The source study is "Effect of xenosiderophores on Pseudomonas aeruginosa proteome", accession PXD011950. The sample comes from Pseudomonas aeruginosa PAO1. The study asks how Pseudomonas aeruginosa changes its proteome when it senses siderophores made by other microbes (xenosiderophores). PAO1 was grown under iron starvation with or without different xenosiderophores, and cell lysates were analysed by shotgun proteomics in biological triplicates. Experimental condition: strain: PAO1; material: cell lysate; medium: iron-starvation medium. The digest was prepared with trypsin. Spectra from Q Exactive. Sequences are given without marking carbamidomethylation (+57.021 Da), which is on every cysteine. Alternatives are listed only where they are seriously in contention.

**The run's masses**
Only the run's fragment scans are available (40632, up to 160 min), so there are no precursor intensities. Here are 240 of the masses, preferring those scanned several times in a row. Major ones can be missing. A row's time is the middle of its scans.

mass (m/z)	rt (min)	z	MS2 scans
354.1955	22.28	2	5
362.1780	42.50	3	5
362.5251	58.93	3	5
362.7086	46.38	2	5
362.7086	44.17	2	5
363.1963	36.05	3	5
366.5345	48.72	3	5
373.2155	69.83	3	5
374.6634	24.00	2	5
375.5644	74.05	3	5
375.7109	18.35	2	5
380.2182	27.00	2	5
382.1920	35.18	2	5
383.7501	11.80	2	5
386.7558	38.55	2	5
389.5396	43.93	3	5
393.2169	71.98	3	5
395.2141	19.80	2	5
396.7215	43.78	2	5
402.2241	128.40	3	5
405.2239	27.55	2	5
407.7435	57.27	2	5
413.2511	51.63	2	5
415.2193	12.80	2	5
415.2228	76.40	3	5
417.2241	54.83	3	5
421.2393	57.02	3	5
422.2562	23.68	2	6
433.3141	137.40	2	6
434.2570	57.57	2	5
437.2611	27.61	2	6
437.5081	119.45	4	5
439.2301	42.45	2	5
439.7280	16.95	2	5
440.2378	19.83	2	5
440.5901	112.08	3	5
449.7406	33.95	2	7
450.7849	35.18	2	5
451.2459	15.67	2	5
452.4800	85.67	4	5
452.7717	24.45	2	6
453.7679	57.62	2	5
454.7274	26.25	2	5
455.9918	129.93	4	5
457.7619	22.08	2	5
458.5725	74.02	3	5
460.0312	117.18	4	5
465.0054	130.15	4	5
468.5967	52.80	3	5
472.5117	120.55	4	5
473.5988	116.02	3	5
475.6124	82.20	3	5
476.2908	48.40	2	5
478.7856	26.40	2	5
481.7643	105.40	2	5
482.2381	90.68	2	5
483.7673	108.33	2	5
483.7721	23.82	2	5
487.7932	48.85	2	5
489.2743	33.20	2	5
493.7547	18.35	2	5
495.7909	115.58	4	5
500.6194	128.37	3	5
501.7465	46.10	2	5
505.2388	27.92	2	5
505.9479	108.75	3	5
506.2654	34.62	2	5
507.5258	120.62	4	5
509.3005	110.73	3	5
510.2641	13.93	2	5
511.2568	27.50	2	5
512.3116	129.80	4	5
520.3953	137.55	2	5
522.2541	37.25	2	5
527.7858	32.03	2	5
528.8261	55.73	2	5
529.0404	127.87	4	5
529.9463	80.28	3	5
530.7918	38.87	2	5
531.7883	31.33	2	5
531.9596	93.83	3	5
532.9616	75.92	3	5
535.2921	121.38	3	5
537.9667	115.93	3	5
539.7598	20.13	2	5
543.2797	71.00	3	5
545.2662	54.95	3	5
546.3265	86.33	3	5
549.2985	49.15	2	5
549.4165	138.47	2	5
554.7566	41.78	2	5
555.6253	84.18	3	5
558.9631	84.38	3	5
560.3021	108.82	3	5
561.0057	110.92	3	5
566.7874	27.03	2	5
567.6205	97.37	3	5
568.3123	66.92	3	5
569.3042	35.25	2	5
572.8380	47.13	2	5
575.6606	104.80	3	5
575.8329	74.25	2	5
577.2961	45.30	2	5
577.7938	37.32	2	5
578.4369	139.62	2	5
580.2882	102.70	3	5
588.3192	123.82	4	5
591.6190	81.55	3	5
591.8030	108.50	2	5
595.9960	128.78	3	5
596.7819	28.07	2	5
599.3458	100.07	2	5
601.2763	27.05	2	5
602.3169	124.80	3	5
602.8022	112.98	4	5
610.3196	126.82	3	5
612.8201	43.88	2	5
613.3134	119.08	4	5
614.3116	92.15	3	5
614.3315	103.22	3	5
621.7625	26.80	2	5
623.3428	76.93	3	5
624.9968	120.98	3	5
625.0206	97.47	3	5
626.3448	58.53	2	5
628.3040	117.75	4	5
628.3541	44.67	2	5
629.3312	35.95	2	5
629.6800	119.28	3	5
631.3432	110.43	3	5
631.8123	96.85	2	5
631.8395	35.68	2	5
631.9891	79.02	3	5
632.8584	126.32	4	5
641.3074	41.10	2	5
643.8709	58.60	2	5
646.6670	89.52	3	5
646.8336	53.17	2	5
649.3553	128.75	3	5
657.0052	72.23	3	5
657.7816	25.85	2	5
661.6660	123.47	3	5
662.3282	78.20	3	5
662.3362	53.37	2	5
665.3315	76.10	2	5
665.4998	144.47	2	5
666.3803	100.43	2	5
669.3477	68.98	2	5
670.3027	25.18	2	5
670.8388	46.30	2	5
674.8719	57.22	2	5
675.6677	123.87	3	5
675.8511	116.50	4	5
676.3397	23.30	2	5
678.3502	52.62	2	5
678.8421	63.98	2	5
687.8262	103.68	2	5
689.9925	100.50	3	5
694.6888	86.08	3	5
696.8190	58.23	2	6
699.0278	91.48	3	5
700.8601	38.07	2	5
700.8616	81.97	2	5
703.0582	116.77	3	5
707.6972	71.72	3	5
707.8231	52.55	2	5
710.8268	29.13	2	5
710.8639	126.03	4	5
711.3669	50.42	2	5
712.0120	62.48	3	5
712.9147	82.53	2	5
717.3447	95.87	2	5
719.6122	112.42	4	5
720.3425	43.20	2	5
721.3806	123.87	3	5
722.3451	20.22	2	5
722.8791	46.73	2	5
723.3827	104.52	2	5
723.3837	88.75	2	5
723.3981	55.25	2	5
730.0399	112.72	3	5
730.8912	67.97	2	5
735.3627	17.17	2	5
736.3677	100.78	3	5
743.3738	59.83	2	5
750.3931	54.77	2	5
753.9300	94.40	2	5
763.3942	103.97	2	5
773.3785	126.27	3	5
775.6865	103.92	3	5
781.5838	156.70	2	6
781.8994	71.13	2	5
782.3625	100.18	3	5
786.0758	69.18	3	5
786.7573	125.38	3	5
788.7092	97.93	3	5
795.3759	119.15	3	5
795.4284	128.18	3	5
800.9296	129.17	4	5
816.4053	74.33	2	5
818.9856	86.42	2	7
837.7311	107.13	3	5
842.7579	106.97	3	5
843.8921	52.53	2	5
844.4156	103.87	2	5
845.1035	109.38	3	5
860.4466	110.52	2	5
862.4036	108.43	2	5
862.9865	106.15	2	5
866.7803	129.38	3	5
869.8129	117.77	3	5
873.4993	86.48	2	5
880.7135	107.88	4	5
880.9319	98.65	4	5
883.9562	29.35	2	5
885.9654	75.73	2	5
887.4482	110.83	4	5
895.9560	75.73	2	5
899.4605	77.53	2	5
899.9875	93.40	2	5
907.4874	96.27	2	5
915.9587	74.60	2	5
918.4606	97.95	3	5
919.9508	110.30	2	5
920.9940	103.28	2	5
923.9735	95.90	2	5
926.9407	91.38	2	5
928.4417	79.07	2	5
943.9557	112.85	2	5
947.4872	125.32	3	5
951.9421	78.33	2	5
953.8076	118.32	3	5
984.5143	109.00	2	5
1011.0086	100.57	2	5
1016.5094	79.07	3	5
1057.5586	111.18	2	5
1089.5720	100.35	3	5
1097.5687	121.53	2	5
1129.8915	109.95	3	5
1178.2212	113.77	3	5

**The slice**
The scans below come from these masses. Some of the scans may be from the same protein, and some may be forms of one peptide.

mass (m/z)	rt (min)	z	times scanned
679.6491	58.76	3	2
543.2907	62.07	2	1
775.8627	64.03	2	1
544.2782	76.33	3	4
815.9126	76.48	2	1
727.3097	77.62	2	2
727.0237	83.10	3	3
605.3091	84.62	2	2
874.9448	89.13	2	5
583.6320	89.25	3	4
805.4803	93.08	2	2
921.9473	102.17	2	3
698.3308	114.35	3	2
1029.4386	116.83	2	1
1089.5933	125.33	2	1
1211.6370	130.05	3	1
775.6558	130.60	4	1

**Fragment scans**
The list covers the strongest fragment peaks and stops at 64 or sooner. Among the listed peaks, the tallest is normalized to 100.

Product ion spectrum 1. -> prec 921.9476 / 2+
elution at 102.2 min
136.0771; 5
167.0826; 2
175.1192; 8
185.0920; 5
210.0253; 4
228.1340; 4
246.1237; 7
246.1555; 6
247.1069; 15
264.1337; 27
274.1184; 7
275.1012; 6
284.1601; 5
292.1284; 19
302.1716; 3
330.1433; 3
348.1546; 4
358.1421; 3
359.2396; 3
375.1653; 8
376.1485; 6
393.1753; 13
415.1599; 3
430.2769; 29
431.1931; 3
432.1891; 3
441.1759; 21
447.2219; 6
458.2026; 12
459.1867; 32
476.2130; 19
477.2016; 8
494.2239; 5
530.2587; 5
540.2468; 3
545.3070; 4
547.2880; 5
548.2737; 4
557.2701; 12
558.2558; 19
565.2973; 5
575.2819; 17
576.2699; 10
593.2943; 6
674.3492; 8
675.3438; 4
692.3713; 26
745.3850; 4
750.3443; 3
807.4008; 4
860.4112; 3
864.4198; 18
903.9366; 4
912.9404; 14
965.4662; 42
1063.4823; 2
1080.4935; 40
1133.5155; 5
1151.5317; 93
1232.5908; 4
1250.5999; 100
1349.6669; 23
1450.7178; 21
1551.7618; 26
Proposed peptide: QYTTVVADTGDFDAIAR 0.99
Source protein: Transaldolase (tal, Q9I047)
Fragment assignments: imm Y 136.08 | y(1) 175.12 | y(2) 246.16 | a(2) 264.13 | b(2)-H2O 274.12 | b(2)-NH3 275.10 | internal-TTV-H2O 284.16 | b(2) 292.13 | internal-TTV 302.17 | y(3) 359.24 | b(3)-H2O 375.17 | b(3)-NH3 376.15 | b(3) 393.18 | y(4) 430.28 | internal-FDAI 447.22 | b(4)-H2O 476.21 | b(4)-NH3 477.20 | b(4) 494.22 | y(5) 545.31 | a(5) 565.30 | b(5)-H2O 575.28 | y(11)++ 576.27 | b(5) 593.29 | b(6)-H2O 674.35 | y(13)++ 675.34 | b(7)-H2O 745.39 | y(7) 807.40 | b(8)-H2O 860.41 | y(8) 864.42 | parent-H2O++ 912.94 | y(9) 965.47 | y(10) 1080.49 | b(11)-H2O 1133.52 | y(12)-H2O 1232.59 | y(12) 1250.60 | y(13) 1349.67 | y(14) 1450.72 | y(15) 1551.76

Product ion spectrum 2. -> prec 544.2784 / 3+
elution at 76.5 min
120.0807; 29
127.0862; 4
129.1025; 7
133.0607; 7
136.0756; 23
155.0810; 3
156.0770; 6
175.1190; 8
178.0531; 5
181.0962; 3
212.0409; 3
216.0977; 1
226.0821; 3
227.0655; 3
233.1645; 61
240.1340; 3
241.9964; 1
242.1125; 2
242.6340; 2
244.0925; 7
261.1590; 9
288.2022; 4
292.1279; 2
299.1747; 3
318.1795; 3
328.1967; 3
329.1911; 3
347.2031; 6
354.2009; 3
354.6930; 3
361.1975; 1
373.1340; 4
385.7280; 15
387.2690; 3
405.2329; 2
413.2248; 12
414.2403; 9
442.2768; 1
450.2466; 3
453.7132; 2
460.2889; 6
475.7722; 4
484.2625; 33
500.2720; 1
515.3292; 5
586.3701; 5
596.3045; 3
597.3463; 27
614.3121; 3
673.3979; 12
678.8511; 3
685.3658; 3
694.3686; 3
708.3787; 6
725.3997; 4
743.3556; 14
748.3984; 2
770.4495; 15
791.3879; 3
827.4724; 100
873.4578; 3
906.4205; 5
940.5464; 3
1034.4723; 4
Proposed peptide: DQEKLEYQLATRH 0.99
Source protein: Transaldolase (tal, Q9I047)
Fragment assignments: imm Y 136.08 | y(1) 156.08 | a(2) 216.10 | b(2)-H2O 226.08 | b(2)-NH3 227.07 | b(4)-H2O++ 242.11 | y(4)++ 242.63 | b(2) 244.09 | y(5)++ 299.17 | internal-ATR 329.19 | y(6)-H2O++ 354.20 | y(6)-NH3++ 354.69 | b(3) 373.13 | y(3) 413.22 | internal-LATR 442.28 | b(7)++ 453.71 | y(4) 484.26 | internal-EKLE 500.27 | b(5)-H2O 596.30 | y(5) 597.35 | b(5) 614.31 | y(11)-H2O++ 685.37 | y(11)++ 694.37 | y(6)-NH3 708.38 | y(6) 725.40 | b(6) 743.36 | b(7) 906.42 | b(8) 1034.47

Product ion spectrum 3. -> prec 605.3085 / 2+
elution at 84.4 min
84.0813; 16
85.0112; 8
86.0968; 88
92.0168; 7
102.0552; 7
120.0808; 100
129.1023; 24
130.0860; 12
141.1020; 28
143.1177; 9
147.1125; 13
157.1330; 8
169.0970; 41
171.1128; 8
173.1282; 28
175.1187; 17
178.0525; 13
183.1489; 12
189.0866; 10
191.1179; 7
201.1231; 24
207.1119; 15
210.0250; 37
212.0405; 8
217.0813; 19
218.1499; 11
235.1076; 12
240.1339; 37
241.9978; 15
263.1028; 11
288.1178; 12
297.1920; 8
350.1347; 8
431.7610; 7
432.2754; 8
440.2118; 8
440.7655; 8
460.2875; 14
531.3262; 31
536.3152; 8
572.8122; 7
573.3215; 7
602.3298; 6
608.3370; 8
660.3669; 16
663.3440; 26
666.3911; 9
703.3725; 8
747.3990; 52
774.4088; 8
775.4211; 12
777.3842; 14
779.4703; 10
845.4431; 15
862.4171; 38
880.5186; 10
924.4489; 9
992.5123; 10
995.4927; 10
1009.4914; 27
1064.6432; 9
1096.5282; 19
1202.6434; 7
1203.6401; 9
Proposed peptide: LSFDSEATLAR 0.99
Source protein: Transaldolase (tal, Q9I047)
Fragment assignments: imm L/I 86.10 | imm E 102.06 | imm F 120.08 | a(2) 173.13 | y(1) 175.12 | b(2) 201.12 | internal-SF-CO 207.11 | internal-SF 235.11 | internal-FD 263.10 | internal-SFD 350.13 | y(4) 460.29 | y(5) 531.33 | y(6) 660.37 | y(7) 747.40 | y(9) 1009.49 | y(10) 1096.53
Probably co-isolated: SEAFNPDYLR, charge 2, m/z 606.29; its peaks: b(2) 217.08 | b(3) 288.12 | y(5) 663.34 | y(6) 777.38 | y(8) 995.49

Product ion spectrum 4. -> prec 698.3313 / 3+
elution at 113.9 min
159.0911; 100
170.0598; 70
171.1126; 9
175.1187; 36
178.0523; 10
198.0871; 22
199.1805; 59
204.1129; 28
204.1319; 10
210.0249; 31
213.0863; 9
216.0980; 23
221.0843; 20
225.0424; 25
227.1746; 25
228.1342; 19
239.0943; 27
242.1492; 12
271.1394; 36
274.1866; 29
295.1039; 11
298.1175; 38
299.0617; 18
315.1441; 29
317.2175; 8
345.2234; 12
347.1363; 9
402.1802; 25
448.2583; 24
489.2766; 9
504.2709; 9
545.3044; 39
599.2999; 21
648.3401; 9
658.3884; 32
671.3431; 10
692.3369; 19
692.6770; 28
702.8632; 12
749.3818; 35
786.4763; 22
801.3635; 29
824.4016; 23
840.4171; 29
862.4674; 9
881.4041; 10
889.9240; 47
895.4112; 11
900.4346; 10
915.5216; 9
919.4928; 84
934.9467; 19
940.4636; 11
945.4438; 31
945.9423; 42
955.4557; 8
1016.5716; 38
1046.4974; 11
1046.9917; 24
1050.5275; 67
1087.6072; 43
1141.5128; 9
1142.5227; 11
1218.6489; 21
Proposed peptide: WQMNEDAMATEKLAEGIR 0.99
Source protein: Transaldolase (tal, Q9I047)
Fragment assignments: imm W 159.09 | y(1) 175.12 | b(2)-NH3 298.12 | b(2) 315.14 | y(3) 345.22 | y(5) 545.30 | y(6) 658.39 | y(13)++ 702.86 | y(7) 786.48 | b(14)-H2O++ 801.36 | y(15)++ 824.40 | y(16)-NH3++ 881.40 | y(16)++ 889.92 | y(8) 915.52 | y(17)-NH3++ 945.44 | y(17)-NH3++ M+1 945.94 | y(9) 1016.57 | parent++ 1046.99 | y(10) 1087.61 | y(11) 1218.65
Probably co-isolated: ASGMMGLTAEMLGK, charge 2, m/z 698.83; its peaks: y(2) 204.13 | b(3) 216.10 | y(3) 317.22 | b(4) 347.14 | y(4) 448.26 | y(6) 648.34 | y(7) 749.38 | y(8) 862.47 | y(9) 919.49 | y(10) 1050.53

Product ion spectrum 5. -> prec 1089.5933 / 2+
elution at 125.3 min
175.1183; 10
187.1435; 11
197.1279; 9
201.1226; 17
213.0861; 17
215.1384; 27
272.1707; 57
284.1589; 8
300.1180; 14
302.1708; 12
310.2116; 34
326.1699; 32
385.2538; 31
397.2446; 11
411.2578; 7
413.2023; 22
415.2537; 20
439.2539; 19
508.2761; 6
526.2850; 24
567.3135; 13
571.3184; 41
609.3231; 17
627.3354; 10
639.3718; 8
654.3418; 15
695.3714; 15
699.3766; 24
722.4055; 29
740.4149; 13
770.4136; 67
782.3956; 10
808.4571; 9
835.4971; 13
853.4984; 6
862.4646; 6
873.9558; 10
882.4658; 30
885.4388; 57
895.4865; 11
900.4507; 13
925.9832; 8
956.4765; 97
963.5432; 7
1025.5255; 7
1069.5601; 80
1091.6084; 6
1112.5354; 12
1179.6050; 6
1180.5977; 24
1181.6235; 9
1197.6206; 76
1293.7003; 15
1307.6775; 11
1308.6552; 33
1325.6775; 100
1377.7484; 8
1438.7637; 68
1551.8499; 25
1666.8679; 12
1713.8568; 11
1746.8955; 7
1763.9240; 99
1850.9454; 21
Proposed peptide: LTISPDLLQQLADAQGELPR 0.99
Source protein: Transaldolase (tal, Q9I047)
Fragment assignments: y(1) 175.12 | a(2) 187.14 | b(2)-H2O 197.13 | internal-IS 201.12 | internal-PD 213.09 | b(2) 215.14 | y(2) 272.17 | internal-TIS-H2O 284.16 | internal-SPD 300.12 | internal-TIS 302.17 | b(3)-H2O 310.21 | internal-PDL 326.17 | y(3) 385.25 | b(4)-H2O 397.24 | internal-ISPD 413.20 | b(4) 415.25 | internal-PDLL 439.25 | internal-PDLLQ 567.31 | y(5) 571.32 | b(6)-H2O 609.32 | b(6) 627.34 | y(12)-H2O++ 654.34 | internal-PDLLQQ 695.37 | y(6) 699.38 | b(7)-H2O 722.41 | b(7) 740.41 | y(7) 770.41 | b(8)-H2O 835.50 | b(8) 853.50 | y(16)-NH3++ 873.96 | y(16)++ 882.47 | y(8) 885.44 | y(17)++ 925.98 | y(9) 956.48 | b(9)-H2O 963.54 | y(10) 1069.56 | b(10)-H2O 1091.61 | y(11)-H2O 1179.61 | y(11)-NH3 1180.60 | y(11) 1197.62 | y(12)-H2O 1307.68 | y(12)-NH3 1308.66 | y(12) 1325.68 | y(13) 1438.76 | y(14) 1551.85 | y(15) 1666.87 | y(16)-NH3 1746.90 | y(16) 1763.92 | y(17) 1850.95

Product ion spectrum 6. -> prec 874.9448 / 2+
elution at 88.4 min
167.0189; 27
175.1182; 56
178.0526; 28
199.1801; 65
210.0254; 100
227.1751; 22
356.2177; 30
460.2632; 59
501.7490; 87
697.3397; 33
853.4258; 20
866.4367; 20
Proposed peptide: LIELYDEQGIDRER 0.90
Source protein: Transaldolase (tal, Q9I047)
Fragment assignments: y(1) 175.12 | a(2) 199.18 | b(2) 227.18 | b(3) 356.22 | y(3) 460.26 | y(8)++ 501.75 | y(11)++ 697.34 | parent-NH3++ 866.44

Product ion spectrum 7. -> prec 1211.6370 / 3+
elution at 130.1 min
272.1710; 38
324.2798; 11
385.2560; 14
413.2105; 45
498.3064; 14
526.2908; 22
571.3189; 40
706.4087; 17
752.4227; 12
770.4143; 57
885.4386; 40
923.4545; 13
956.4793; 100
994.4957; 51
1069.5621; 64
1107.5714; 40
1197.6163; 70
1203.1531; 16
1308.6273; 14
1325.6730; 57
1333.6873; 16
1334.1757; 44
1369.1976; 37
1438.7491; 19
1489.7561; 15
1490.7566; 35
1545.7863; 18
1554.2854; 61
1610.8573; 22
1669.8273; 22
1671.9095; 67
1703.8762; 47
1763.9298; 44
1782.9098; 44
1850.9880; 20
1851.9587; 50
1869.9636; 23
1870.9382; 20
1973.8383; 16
Against scan 5, this peptide measures about 1454.72 Da heavier. Recurring here: that scan's y(7), y(8), y(9), y(10), y(11), y(12), y(13) and y(16). Shifted by that mass: scan 5's b(2) to 1669.83 (b(15) here), b(4) to 1869.96 (b(17) here).
Proposed peptide: NLGQIEQLAGCDRLTISPDLLQQLADAQGELPR 0.90
Source protein: Transaldolase (tal, Q9I047)
Fragment assignments: y(2) 272.17 | y(3) 385.26 | b(4) 413.21 | b(5) 526.29 | y(5) 571.32 | y(7) 770.41 | y(8) 885.44 | y(9) 956.48 | y(10) 1069.56 | y(11) 1197.62 | y(12) 1325.67 | y(24)++ 1333.69 | y(25)++ 1369.20 | y(13) 1438.75 | y(27)++ 1489.76 | y(28)-NH3++ 1545.79 | y(28)++ 1554.29 | y(29)++ 1610.86 | b(15) 1669.83 | y(16) 1763.93 | b(16) 1782.91 | b(17)-H2O 1851.96 | b(17) 1869.96

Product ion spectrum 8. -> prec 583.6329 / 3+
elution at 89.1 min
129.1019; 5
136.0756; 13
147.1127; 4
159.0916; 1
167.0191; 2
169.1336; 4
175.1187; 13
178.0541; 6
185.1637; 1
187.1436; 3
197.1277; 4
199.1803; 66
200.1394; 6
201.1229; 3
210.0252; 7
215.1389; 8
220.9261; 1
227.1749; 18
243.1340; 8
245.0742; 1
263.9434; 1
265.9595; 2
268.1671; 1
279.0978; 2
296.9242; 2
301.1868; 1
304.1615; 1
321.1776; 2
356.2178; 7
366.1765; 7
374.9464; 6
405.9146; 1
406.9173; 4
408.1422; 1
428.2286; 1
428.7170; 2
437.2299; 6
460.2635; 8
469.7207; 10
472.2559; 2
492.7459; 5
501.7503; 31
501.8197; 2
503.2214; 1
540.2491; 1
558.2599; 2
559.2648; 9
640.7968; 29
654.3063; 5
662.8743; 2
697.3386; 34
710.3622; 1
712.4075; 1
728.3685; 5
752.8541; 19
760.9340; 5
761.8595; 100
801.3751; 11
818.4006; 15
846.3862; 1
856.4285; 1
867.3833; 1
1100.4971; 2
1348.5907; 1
Same neutral mass as scan 6, at another charge. Shared peaks include that scan's b(2), b(3), y(1), y(3), y(8)++ and y(11)++.
Proposed peptide: LIELYDEQGIDRER 0.99
Source protein: Transaldolase (tal, Q9I047)
Fragment assignments: imm Y 136.08 | y(1) 175.12 | a(2) 199.18 | internal-IE-CO 215.14 | b(2) 227.17 | internal-IE 243.13 | internal-DE 245.07 | internal-YD 279.10 | y(2) 304.16 | b(3) 356.22 | internal-YDE 408.14 | y(7)-H2O++ 428.23 | y(7)-NH3++ 428.72 | y(7)++ 437.23 | y(3) 460.26 | y(8)-H2O++ 492.75 | y(8)++ 501.75 | y(4)-NH3 558.26 | y(9)++ 559.26 | y(10)++ 640.80 | y(11)++ 697.34 | y(6)-NH3 728.37 | y(12)-H2O++ 752.85 | y(12)++ 761.86 | y(13)++ 818.40 | y(7)-NH3 856.43 | y(9)-NH3 1100.50

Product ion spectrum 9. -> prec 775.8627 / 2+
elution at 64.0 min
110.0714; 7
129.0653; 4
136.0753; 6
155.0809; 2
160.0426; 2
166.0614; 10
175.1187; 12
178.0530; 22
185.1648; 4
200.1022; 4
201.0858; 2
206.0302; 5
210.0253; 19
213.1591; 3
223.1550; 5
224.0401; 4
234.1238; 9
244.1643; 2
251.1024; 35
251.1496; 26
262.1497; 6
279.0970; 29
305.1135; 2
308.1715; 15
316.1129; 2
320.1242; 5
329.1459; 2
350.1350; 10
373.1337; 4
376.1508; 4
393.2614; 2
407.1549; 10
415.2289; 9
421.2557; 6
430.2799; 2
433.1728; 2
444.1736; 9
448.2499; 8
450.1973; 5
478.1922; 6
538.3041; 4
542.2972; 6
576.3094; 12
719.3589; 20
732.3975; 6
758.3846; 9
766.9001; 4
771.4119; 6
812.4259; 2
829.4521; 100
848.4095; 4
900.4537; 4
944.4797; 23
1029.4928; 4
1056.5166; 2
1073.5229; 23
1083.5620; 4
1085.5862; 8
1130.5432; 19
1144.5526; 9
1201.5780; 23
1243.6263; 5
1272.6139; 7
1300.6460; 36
Proposed peptide: DYAGAEDPGVQSVSR 0.90
Source protein: Transaldolase (tal, Q9I047)
Fragment assignments: internal-AG 129.07 | imm Y 136.08 | internal-PG 155.08 | y(1) 175.12 | internal-AGA 200.10 | internal-AE 201.09 | a(2) 251.10 | y(2) 262.15 | b(2) 279.10 | internal-AED 316.11 | internal-AGAE 329.15 | b(3) 350.14 | internal-GAED 373.13 | b(4) 407.15 | y(8)++ 415.23 | y(4) 448.25 | a(5) 450.20 | b(5) 478.19 | y(5) 576.31 | y(7) 732.40 | y(8)-NH3 812.43 | y(8) 829.45 | y(9) 944.48 | y(10) 1073.52 | y(11) 1144.55 | y(12) 1201.58 | y(13) 1272.61
Probably co-isolated: IHGITEETTTGVHR, charge 2, m/z 775.90; its peaks: b(2) 251.15 | b(3) 308.17 | b(4) 421.26 | y(7) 771.41 | y(8) 900.45 | y(9) 1029.49 | y(10) 1130.54 | y(11) 1243.63 | y(12) 1300.65

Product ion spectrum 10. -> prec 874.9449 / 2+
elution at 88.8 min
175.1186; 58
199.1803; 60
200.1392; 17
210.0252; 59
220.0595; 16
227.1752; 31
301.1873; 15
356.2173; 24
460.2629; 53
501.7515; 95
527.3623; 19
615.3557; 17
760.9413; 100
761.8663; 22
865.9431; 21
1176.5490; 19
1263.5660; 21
Same precursor as scan 6 and at about the same time. The peaks in common include that scan's b(2), b(3), y(1), y(3) and y(8)++.
Proposed peptide: LIELYDEQGIDRER 0.90
Source protein: Transaldolase (tal, Q9I047)
Fragment assignments: y(1) 175.12 | a(2) 199.18 | b(2) 227.18 | b(3) 356.22 | y(3) 460.26 | y(8)++ 501.75 | y(12)++ 761.87 | parent-H2O++ 865.94 | y(10)-NH3 1263.57

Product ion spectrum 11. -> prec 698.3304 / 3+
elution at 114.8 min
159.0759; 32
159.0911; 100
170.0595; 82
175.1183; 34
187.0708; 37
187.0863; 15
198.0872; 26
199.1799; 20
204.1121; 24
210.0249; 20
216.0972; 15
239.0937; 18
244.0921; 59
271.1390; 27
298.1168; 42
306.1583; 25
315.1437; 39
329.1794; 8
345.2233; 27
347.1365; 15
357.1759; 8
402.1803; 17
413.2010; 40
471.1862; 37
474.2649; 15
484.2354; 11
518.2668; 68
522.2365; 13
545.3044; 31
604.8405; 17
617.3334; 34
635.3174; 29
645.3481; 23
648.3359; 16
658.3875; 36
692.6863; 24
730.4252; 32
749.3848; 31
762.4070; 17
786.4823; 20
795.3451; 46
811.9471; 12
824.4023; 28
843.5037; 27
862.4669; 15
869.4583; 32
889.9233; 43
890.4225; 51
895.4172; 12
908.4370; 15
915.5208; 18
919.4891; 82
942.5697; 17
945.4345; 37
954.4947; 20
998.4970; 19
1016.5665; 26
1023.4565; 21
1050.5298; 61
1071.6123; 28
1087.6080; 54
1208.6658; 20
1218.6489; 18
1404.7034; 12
The same precursor as scan 4. Shared peaks include scan 4's y(6), y(7), y(8), y(9), y(10), y(11), y(15)++ and y(16)++.
Proposed peptide: WQMNEDAMATEKLAEGIR 0.99
Source protein: Transaldolase (tal, Q9I047)
Fragment assignments: imm W 159.09 | y(1) 175.12 | b(2)-NH3 298.12 | b(2) 315.14 | y(3) 345.22 | y(4) 474.26 | y(5) 545.30 | y(12)++ 645.35 | y(6) 658.39 | y(7) 786.48 | y(15)++ 824.40 | y(16)++ 889.92 | y(16)++ M+1 890.42 | y(8) 915.52 | y(17)-NH3++ 945.43 | y(9) 1016.57 | y(10) 1087.61 | y(11) 1218.65 | y(13) 1404.70
Probably co-isolated: DAGLDVSDIHEVILVGGQTR, charge 3, m/z 698.70; its peaks: b(2) 187.07 | b(3) 244.09 | b(4) 357.18 | y(5) 518.27 | y(6) 617.33 | y(8) 843.50 | y(9) 942.57 | y(10) 1071.61 | y(11) 1208.67

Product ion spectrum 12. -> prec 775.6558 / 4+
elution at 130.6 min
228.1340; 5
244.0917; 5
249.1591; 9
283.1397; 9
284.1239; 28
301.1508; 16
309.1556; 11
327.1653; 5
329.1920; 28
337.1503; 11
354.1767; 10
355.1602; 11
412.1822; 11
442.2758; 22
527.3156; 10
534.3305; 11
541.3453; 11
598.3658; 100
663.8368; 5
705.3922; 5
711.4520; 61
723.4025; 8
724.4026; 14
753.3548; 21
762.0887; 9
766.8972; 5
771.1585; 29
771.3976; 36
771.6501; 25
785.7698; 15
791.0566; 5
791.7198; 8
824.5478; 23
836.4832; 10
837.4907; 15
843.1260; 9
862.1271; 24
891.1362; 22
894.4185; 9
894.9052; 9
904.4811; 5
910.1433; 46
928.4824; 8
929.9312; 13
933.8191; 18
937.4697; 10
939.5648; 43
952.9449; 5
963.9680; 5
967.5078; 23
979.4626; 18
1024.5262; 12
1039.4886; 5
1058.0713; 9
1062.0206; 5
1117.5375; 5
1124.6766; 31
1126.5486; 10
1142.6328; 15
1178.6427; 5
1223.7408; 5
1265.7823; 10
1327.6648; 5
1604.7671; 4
Proposed peptide: QATAGSGGDAGLACDRFAVAVGKDILGVIPGR 0.99
Source protein: Transaldolase (tal, Q9I047)
Fragment assignments: internal-AVG 228.13 | internal-GDA 244.09 | b(3)-H2O 283.14 | b(3)-NH3 284.12 | b(3) 301.15 | y(3) 329.19 | b(4)-H2O 354.18 | b(4)-NH3 355.16 | b(5)-NH3 412.18 | y(4) 442.28 | y(10)++ 534.33 | y(5) 541.35 | y(6) 598.37 | y(20)+++ 705.39 | y(7) 711.45 | y(22)+++ 762.09 | parent-H2O++++ 771.16 | parent-NH3++++ 771.40 | parent-NH3++++ M+1 771.65 | y(23)+++ 785.77 | y(25)+++ 843.13 | y(26)+++ 862.13 | y(27)+++ 891.14 | b(19)-H2O++ 894.42 | b(19)-NH3++ 894.91 | y(28)+++ 910.14 | b(20)-H2O++ 929.93 | y(29)+++ 933.82 | y(9) 939.56 | y(30)+++ 967.51 | b(21)-H2O++ 979.46 | b(13)-H2O 1039.49 | y(11) 1124.68 | y(22)++ 1142.63 | y(12) 1223.74

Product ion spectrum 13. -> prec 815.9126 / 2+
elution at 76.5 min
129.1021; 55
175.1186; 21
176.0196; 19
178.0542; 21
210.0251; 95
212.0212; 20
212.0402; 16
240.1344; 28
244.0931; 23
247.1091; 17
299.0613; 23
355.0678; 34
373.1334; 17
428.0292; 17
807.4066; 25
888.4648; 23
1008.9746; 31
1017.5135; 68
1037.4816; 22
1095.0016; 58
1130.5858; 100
Proposed peptide: DQEKLEYQLATRH 0.90
Source protein: Transaldolase (tal, Q9I047)
Fragment assignments: b(2) 244.09 | b(3) 373.13 | parent-NH3++ 807.41 | y(7) 888.46 | y(8) 1017.51 | y(9) 1130.59

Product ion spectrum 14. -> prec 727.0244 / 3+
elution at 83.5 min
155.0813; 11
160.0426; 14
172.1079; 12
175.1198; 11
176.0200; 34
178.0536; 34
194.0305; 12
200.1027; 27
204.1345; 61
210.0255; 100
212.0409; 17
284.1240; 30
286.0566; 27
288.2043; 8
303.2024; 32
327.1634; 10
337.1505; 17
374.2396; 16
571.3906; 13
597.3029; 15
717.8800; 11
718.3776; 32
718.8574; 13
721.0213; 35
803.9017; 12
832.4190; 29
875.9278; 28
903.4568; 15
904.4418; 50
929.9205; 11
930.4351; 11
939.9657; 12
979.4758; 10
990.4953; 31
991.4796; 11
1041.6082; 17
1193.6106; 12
Proposed peptide: QATAGSGGDAGLACDRFAVAVGK 0.99
Source protein: Transaldolase (tal, Q9I047)
Fragment assignments: a(2) 172.11 | b(2) 200.10 | y(2) 204.13 | b(3)-NH3 284.12 | y(3) 303.20 | y(4) 374.24 | y(11)++ 597.30 | y(14)++ 717.88 | parent-H2O+++ 721.02 | y(16)++ 803.90 | y(17)++ 832.42 | y(18)++ 875.93 | y(19)++ 904.44 | b(20)-H2O++ 929.92 | y(20)++ 939.97 | y(21)++ 990.50 | y(11) 1193.61

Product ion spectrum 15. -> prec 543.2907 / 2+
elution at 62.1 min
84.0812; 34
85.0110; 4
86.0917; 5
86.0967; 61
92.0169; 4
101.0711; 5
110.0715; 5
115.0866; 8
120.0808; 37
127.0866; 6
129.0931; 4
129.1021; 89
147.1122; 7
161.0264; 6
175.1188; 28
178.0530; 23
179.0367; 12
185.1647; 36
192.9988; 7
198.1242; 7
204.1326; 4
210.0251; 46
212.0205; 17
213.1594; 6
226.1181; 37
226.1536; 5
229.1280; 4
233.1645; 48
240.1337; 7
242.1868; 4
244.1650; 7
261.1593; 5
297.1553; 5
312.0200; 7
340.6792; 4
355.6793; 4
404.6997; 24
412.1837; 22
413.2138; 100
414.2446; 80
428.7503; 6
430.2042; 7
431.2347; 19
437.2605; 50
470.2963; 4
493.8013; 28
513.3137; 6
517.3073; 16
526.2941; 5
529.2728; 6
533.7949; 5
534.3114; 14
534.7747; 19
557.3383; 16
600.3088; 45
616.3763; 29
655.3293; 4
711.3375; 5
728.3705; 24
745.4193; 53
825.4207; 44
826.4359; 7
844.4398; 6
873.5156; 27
Proposed peptide: FLPQADPAAR 0.99
Source protein: Precorrin-3 methylase CobJ (cobJ, Q9HZU4)
Fragment assignments: imm L/I 86.10 | imm Q 101.07 | imm F 120.08 | y(1) 175.12 | internal-PQ-CO 198.12 | internal-PQ 226.12 | y(2)-NH3 229.13 | a(2) 233.16 | internal-PAA 240.13 | b(2) 261.16 | internal-PQA 297.16 | y(7)-H2O++ 355.68 | y(8)-NH3++ 404.70 | internal-PQAD 412.18 | y(8)++ 413.21 | y(4) 414.24 | y(5) 529.27 | parent-NH3++ 534.77 | y(6) 600.31 | y(7)-NH3 711.34 | y(7) 728.37 | y(8) 825.42

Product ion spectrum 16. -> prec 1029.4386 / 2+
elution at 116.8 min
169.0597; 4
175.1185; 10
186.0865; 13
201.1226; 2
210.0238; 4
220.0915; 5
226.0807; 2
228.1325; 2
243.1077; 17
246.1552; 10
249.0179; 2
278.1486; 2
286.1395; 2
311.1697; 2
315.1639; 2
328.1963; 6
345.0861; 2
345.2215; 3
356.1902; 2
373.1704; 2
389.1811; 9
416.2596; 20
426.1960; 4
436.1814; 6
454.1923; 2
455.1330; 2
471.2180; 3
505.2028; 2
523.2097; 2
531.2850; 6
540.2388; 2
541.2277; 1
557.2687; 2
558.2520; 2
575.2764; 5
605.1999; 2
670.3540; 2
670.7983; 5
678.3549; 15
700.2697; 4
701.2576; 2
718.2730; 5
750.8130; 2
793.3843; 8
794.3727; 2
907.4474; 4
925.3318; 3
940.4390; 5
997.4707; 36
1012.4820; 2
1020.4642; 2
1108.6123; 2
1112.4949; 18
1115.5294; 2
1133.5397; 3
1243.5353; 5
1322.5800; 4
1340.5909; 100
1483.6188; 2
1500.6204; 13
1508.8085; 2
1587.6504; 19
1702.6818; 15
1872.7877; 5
Proposed peptide: GQGLDSCPMDGFDFDAVAR 0.99
Source protein: Probable nitroreductase (PA5190, Q9HTZ9)
Fragment assignments: b(2)-NH3 169.06 | y(1) 175.12 | b(2) 186.09 | b(3)-NH3 226.08 | b(3) 243.11 | y(2) 246.16 | internal-GLD 286.14 | y(3)-NH3 328.20 | y(3) 345.22 | b(4) 356.19 | internal-GLDS 373.17 | y(4) 416.26 | b(5)-NH3 454.19 | b(5) 471.22 | y(5) 531.29 | b(6)-H2O 540.24 | b(6)-NH3 541.23 | b(6) 558.25 | y(12)++ 670.80 | y(6) 678.35 | b(7)-H2O 700.27 | b(7)-NH3 701.26 | b(7) 718.27 | y(13)++ 750.81 | y(7) 793.38 | y(9) 997.47 | y(10) 1112.49 | y(11) 1243.54 | y(12)-H2O 1322.58 | y(12) 1340.59 | y(13) 1500.62 | y(14) 1587.65 | y(15) 1702.68 | y(17) 1872.79

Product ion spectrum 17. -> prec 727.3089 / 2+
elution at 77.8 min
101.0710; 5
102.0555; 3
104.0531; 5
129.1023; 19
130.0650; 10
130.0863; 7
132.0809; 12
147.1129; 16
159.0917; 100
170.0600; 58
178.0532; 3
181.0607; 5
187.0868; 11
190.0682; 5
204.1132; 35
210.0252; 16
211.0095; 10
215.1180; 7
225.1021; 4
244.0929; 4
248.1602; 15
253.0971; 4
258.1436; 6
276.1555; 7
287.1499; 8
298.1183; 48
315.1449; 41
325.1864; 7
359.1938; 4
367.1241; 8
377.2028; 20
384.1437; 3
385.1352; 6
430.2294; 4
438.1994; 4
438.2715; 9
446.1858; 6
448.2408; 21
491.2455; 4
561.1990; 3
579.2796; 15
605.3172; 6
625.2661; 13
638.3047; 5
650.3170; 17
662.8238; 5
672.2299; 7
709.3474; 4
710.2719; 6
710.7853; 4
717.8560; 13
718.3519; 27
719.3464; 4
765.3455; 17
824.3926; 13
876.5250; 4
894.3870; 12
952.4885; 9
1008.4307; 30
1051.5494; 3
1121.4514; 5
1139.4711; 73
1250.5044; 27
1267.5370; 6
Against scan 11, this peptide measures about 639.37 Da lighter. Recurring here: that scan's b(2). Moved by the same mass: scan 11's y(7) to 147.11 (y(1) here), y(8) to 276.16 (y(2) here), y(9) to 377.20 (y(3) here), y(10) to 448.24 (y(4) here), y(11) to 579.28 (y(5) here).
Proposed peptide: WQMNEDAMATEK 0.99
Source protein: Transaldolase (tal, Q9I047)
Fragment assignments: imm Q 101.07 | imm E 102.06 | imm M 104.05 | y(1)-H2O 129.10 | y(1)-NH3 130.09 | y(1) 147.11 | imm W 159.09 | internal-NE 244.09 | y(2)-H2O 258.14 | y(2) 276.16 | a(2) 287.15 | b(2)-NH3 298.12 | b(2) 315.14 | y(3)-H2O 359.19 | y(3) 377.20 | y(4)-H2O 430.23 | b(3) 446.19 | y(4) 448.24 | y(5) 579.28 | y(11)-H2O++ 625.27 | y(6) 650.32 | y(7) 765.35 | y(8) 894.39 | y(9) 1008.43 | y(10)-H2O 1121.45 | y(10) 1139.47 | y(11)-NH3 1250.50 | y(11) 1267.54

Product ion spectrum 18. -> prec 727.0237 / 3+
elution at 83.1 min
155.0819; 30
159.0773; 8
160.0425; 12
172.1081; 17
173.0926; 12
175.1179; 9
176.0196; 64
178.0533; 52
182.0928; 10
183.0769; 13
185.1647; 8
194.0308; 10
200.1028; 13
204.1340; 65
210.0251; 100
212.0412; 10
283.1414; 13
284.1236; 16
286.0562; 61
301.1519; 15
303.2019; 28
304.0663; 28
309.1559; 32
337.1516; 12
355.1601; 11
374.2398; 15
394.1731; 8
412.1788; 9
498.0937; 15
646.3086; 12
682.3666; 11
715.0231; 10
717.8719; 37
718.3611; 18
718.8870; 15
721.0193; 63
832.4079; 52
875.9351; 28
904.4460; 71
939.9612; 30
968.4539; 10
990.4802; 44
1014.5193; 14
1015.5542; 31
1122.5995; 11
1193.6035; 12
Same precursor as scan 14 and at about the same time. Shared peaks include that scan's y(4), y(11), y(14)++, y(17)++, y(18)++, y(19)++, y(20)++ and y(21)++.
Proposed peptide: QATAGSGGDAGLACDRFAVAVGK 0.99
Source protein: Transaldolase (tal, Q9I047)
Fragment assignments: internal-AT-H2O 155.08 | a(2) 172.11 | internal-AT 173.09 | b(2)-H2O 182.09 | b(2)-NH3 183.08 | b(2) 200.10 | y(2) 204.13 | b(3)-H2O 283.14 | b(3)-NH3 284.12 | b(3) 301.15 | y(3) 303.20 | b(4)-NH3 355.16 | y(4) 374.24 | b(5)-NH3 412.18 | y(13)++ 682.37 | y(14)++ 717.87 | parent-H2O+++ 721.02 | y(17)++ 832.41 | y(18)++ 875.94 | y(19)++ 904.45 | y(20)++ 939.96 | b(12)-H2O 968.45 | y(21)++ 990.48 | y(11) 1193.60

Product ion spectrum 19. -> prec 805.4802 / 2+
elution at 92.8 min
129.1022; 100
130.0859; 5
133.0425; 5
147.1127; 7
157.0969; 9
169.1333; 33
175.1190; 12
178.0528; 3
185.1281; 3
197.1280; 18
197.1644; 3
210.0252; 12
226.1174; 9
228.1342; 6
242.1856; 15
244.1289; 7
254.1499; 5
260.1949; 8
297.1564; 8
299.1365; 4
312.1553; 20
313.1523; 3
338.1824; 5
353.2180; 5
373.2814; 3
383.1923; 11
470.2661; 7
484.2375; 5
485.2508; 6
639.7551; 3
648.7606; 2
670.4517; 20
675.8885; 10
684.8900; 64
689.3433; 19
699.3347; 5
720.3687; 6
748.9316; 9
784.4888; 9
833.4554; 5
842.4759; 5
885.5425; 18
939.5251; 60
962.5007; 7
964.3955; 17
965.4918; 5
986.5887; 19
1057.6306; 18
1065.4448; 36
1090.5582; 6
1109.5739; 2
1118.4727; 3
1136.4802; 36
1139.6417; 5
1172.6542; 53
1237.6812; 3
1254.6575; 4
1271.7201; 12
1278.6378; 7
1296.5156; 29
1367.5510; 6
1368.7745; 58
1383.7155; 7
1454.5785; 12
Proposed peptide: LKPVDATTNPSLLLK 0.99
Source protein: Transaldolase (tal, Q9I047)
Fragment assignments: y(1)-H2O 129.10 | y(1)-NH3 130.09 | y(1) 147.11 | b(2) 242.19 | y(2) 260.19 | internal-NPS 299.14 | internal-PVD 312.16 | internal-TNP 313.15 | y(3) 373.28 | internal-PVDA 383.19 | internal-PVDAT 484.24 | y(6) 670.45 | b(13)++ 675.89 | y(13)++ 684.89 | y(14)++ 748.93 | y(7) 784.49 | y(8) 885.54 | y(9) 986.59 | y(10) 1057.63 | y(11) 1172.65 | b(12) 1237.68 | y(12) 1271.72 | y(13) 1368.77
Probably co-isolated: GVSACATCDGFFYR, charge 2, m/z 805.84; its peaks: b(2) 157.10 | y(1) 175.12 | b(3) 244.13 | y(2) 338.18 | y(3) 485.25 | y(5) 689.34 | y(7) 964.40 | y(8) 1065.44 | y(9) 1136.48 | y(10) 1296.52 | y(11) 1367.55 | y(12) 1454.58

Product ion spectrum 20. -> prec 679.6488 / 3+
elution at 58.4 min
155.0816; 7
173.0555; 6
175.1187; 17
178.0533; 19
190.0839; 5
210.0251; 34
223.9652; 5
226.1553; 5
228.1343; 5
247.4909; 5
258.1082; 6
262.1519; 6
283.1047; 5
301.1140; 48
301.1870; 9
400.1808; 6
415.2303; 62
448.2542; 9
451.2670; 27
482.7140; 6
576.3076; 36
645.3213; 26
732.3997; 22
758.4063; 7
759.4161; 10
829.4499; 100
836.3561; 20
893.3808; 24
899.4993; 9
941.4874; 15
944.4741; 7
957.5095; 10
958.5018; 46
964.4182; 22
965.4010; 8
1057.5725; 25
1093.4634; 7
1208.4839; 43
Relative to scan 9, the neutral mass is about 486.21 Da heavier. Shared peaks include that scan's y(1), y(2), y(4), y(5), y(7), y(8), y(8)++ and y(9). Shifted by that mass: scan 9's b(3) to 836.36 (b(7) here), b(4) to 893.38 (b(8) here), b(5) to 964.42 (b(9) here).
Proposed peptide: SENRDYAGAEDPGVQSVSR 0.99
Source protein: Transaldolase (tal, Q9I047)
Fragment assignments: internal-PG 155.08 | y(1) 175.12 | internal-VQ 228.13 | internal-GAE 258.11 | y(2) 262.15 | y(8)++ 415.23 | y(4) 448.25 | b(9)++ 482.71 | y(5) 576.31 | y(7) 732.40 | y(8) 829.45 | b(7) 836.36 | b(8) 893.38 | y(9) 944.47 | b(9) 964.42 | b(10) 1093.46 | b(11) 1208.48

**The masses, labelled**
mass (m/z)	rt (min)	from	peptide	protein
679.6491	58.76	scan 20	SENRDYAGAEDPGVQSVSR	tal
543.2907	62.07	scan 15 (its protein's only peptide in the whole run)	FLPQADPAAR	cobJ (rests on one peptide)
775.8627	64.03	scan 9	DYAGAEDPGVQSVSR	tal
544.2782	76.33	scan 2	DQEKLEYQLATRH	tal
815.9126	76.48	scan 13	DQEKLEYQLATRH	tal
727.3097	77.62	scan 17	WQMNEDAMATEK	tal
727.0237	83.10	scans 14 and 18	QATAGSGGDAGLACDRFAVAVGK	tal
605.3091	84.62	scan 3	LSFDSEATLAR	tal
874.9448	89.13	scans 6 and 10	LIELYDEQGIDRER	tal
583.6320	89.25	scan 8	LIELYDEQGIDRER	tal
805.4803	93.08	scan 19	LKPVDATTNPSLLLK	tal
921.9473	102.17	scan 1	QYTTVVADTGDFDAIAR	tal
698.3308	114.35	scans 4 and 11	WQMNEDAMATEKLAEGIR	tal
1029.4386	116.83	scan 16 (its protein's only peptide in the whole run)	GQGLDSCPMDGFDFDAVAR	Probable nitroreductase (Q9HTZ9) (rests on one peptide)
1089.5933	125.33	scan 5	LTISPDLLQQLADAQGELPR	tal
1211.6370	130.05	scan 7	NLGQIEQLAGCDRLTISPDLLQQLADAQGELPR	tal
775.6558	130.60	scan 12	QATAGSGGDAGLACDRFAVAVGKDILGVIPGR	tal

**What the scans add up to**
- Scans 1, 2, 3, 4, 5, 6, 7, 8, 9, 10, 11, 12, 13, 14, 17, 18, 19 and 20: 13 peptides of Transaldolase (tal, Q9I047). These scans cover residues 10-41, 54-85, 94-104, 108-121, 182-200, 221-253, 273-290 and 295-307 of its 307 residues.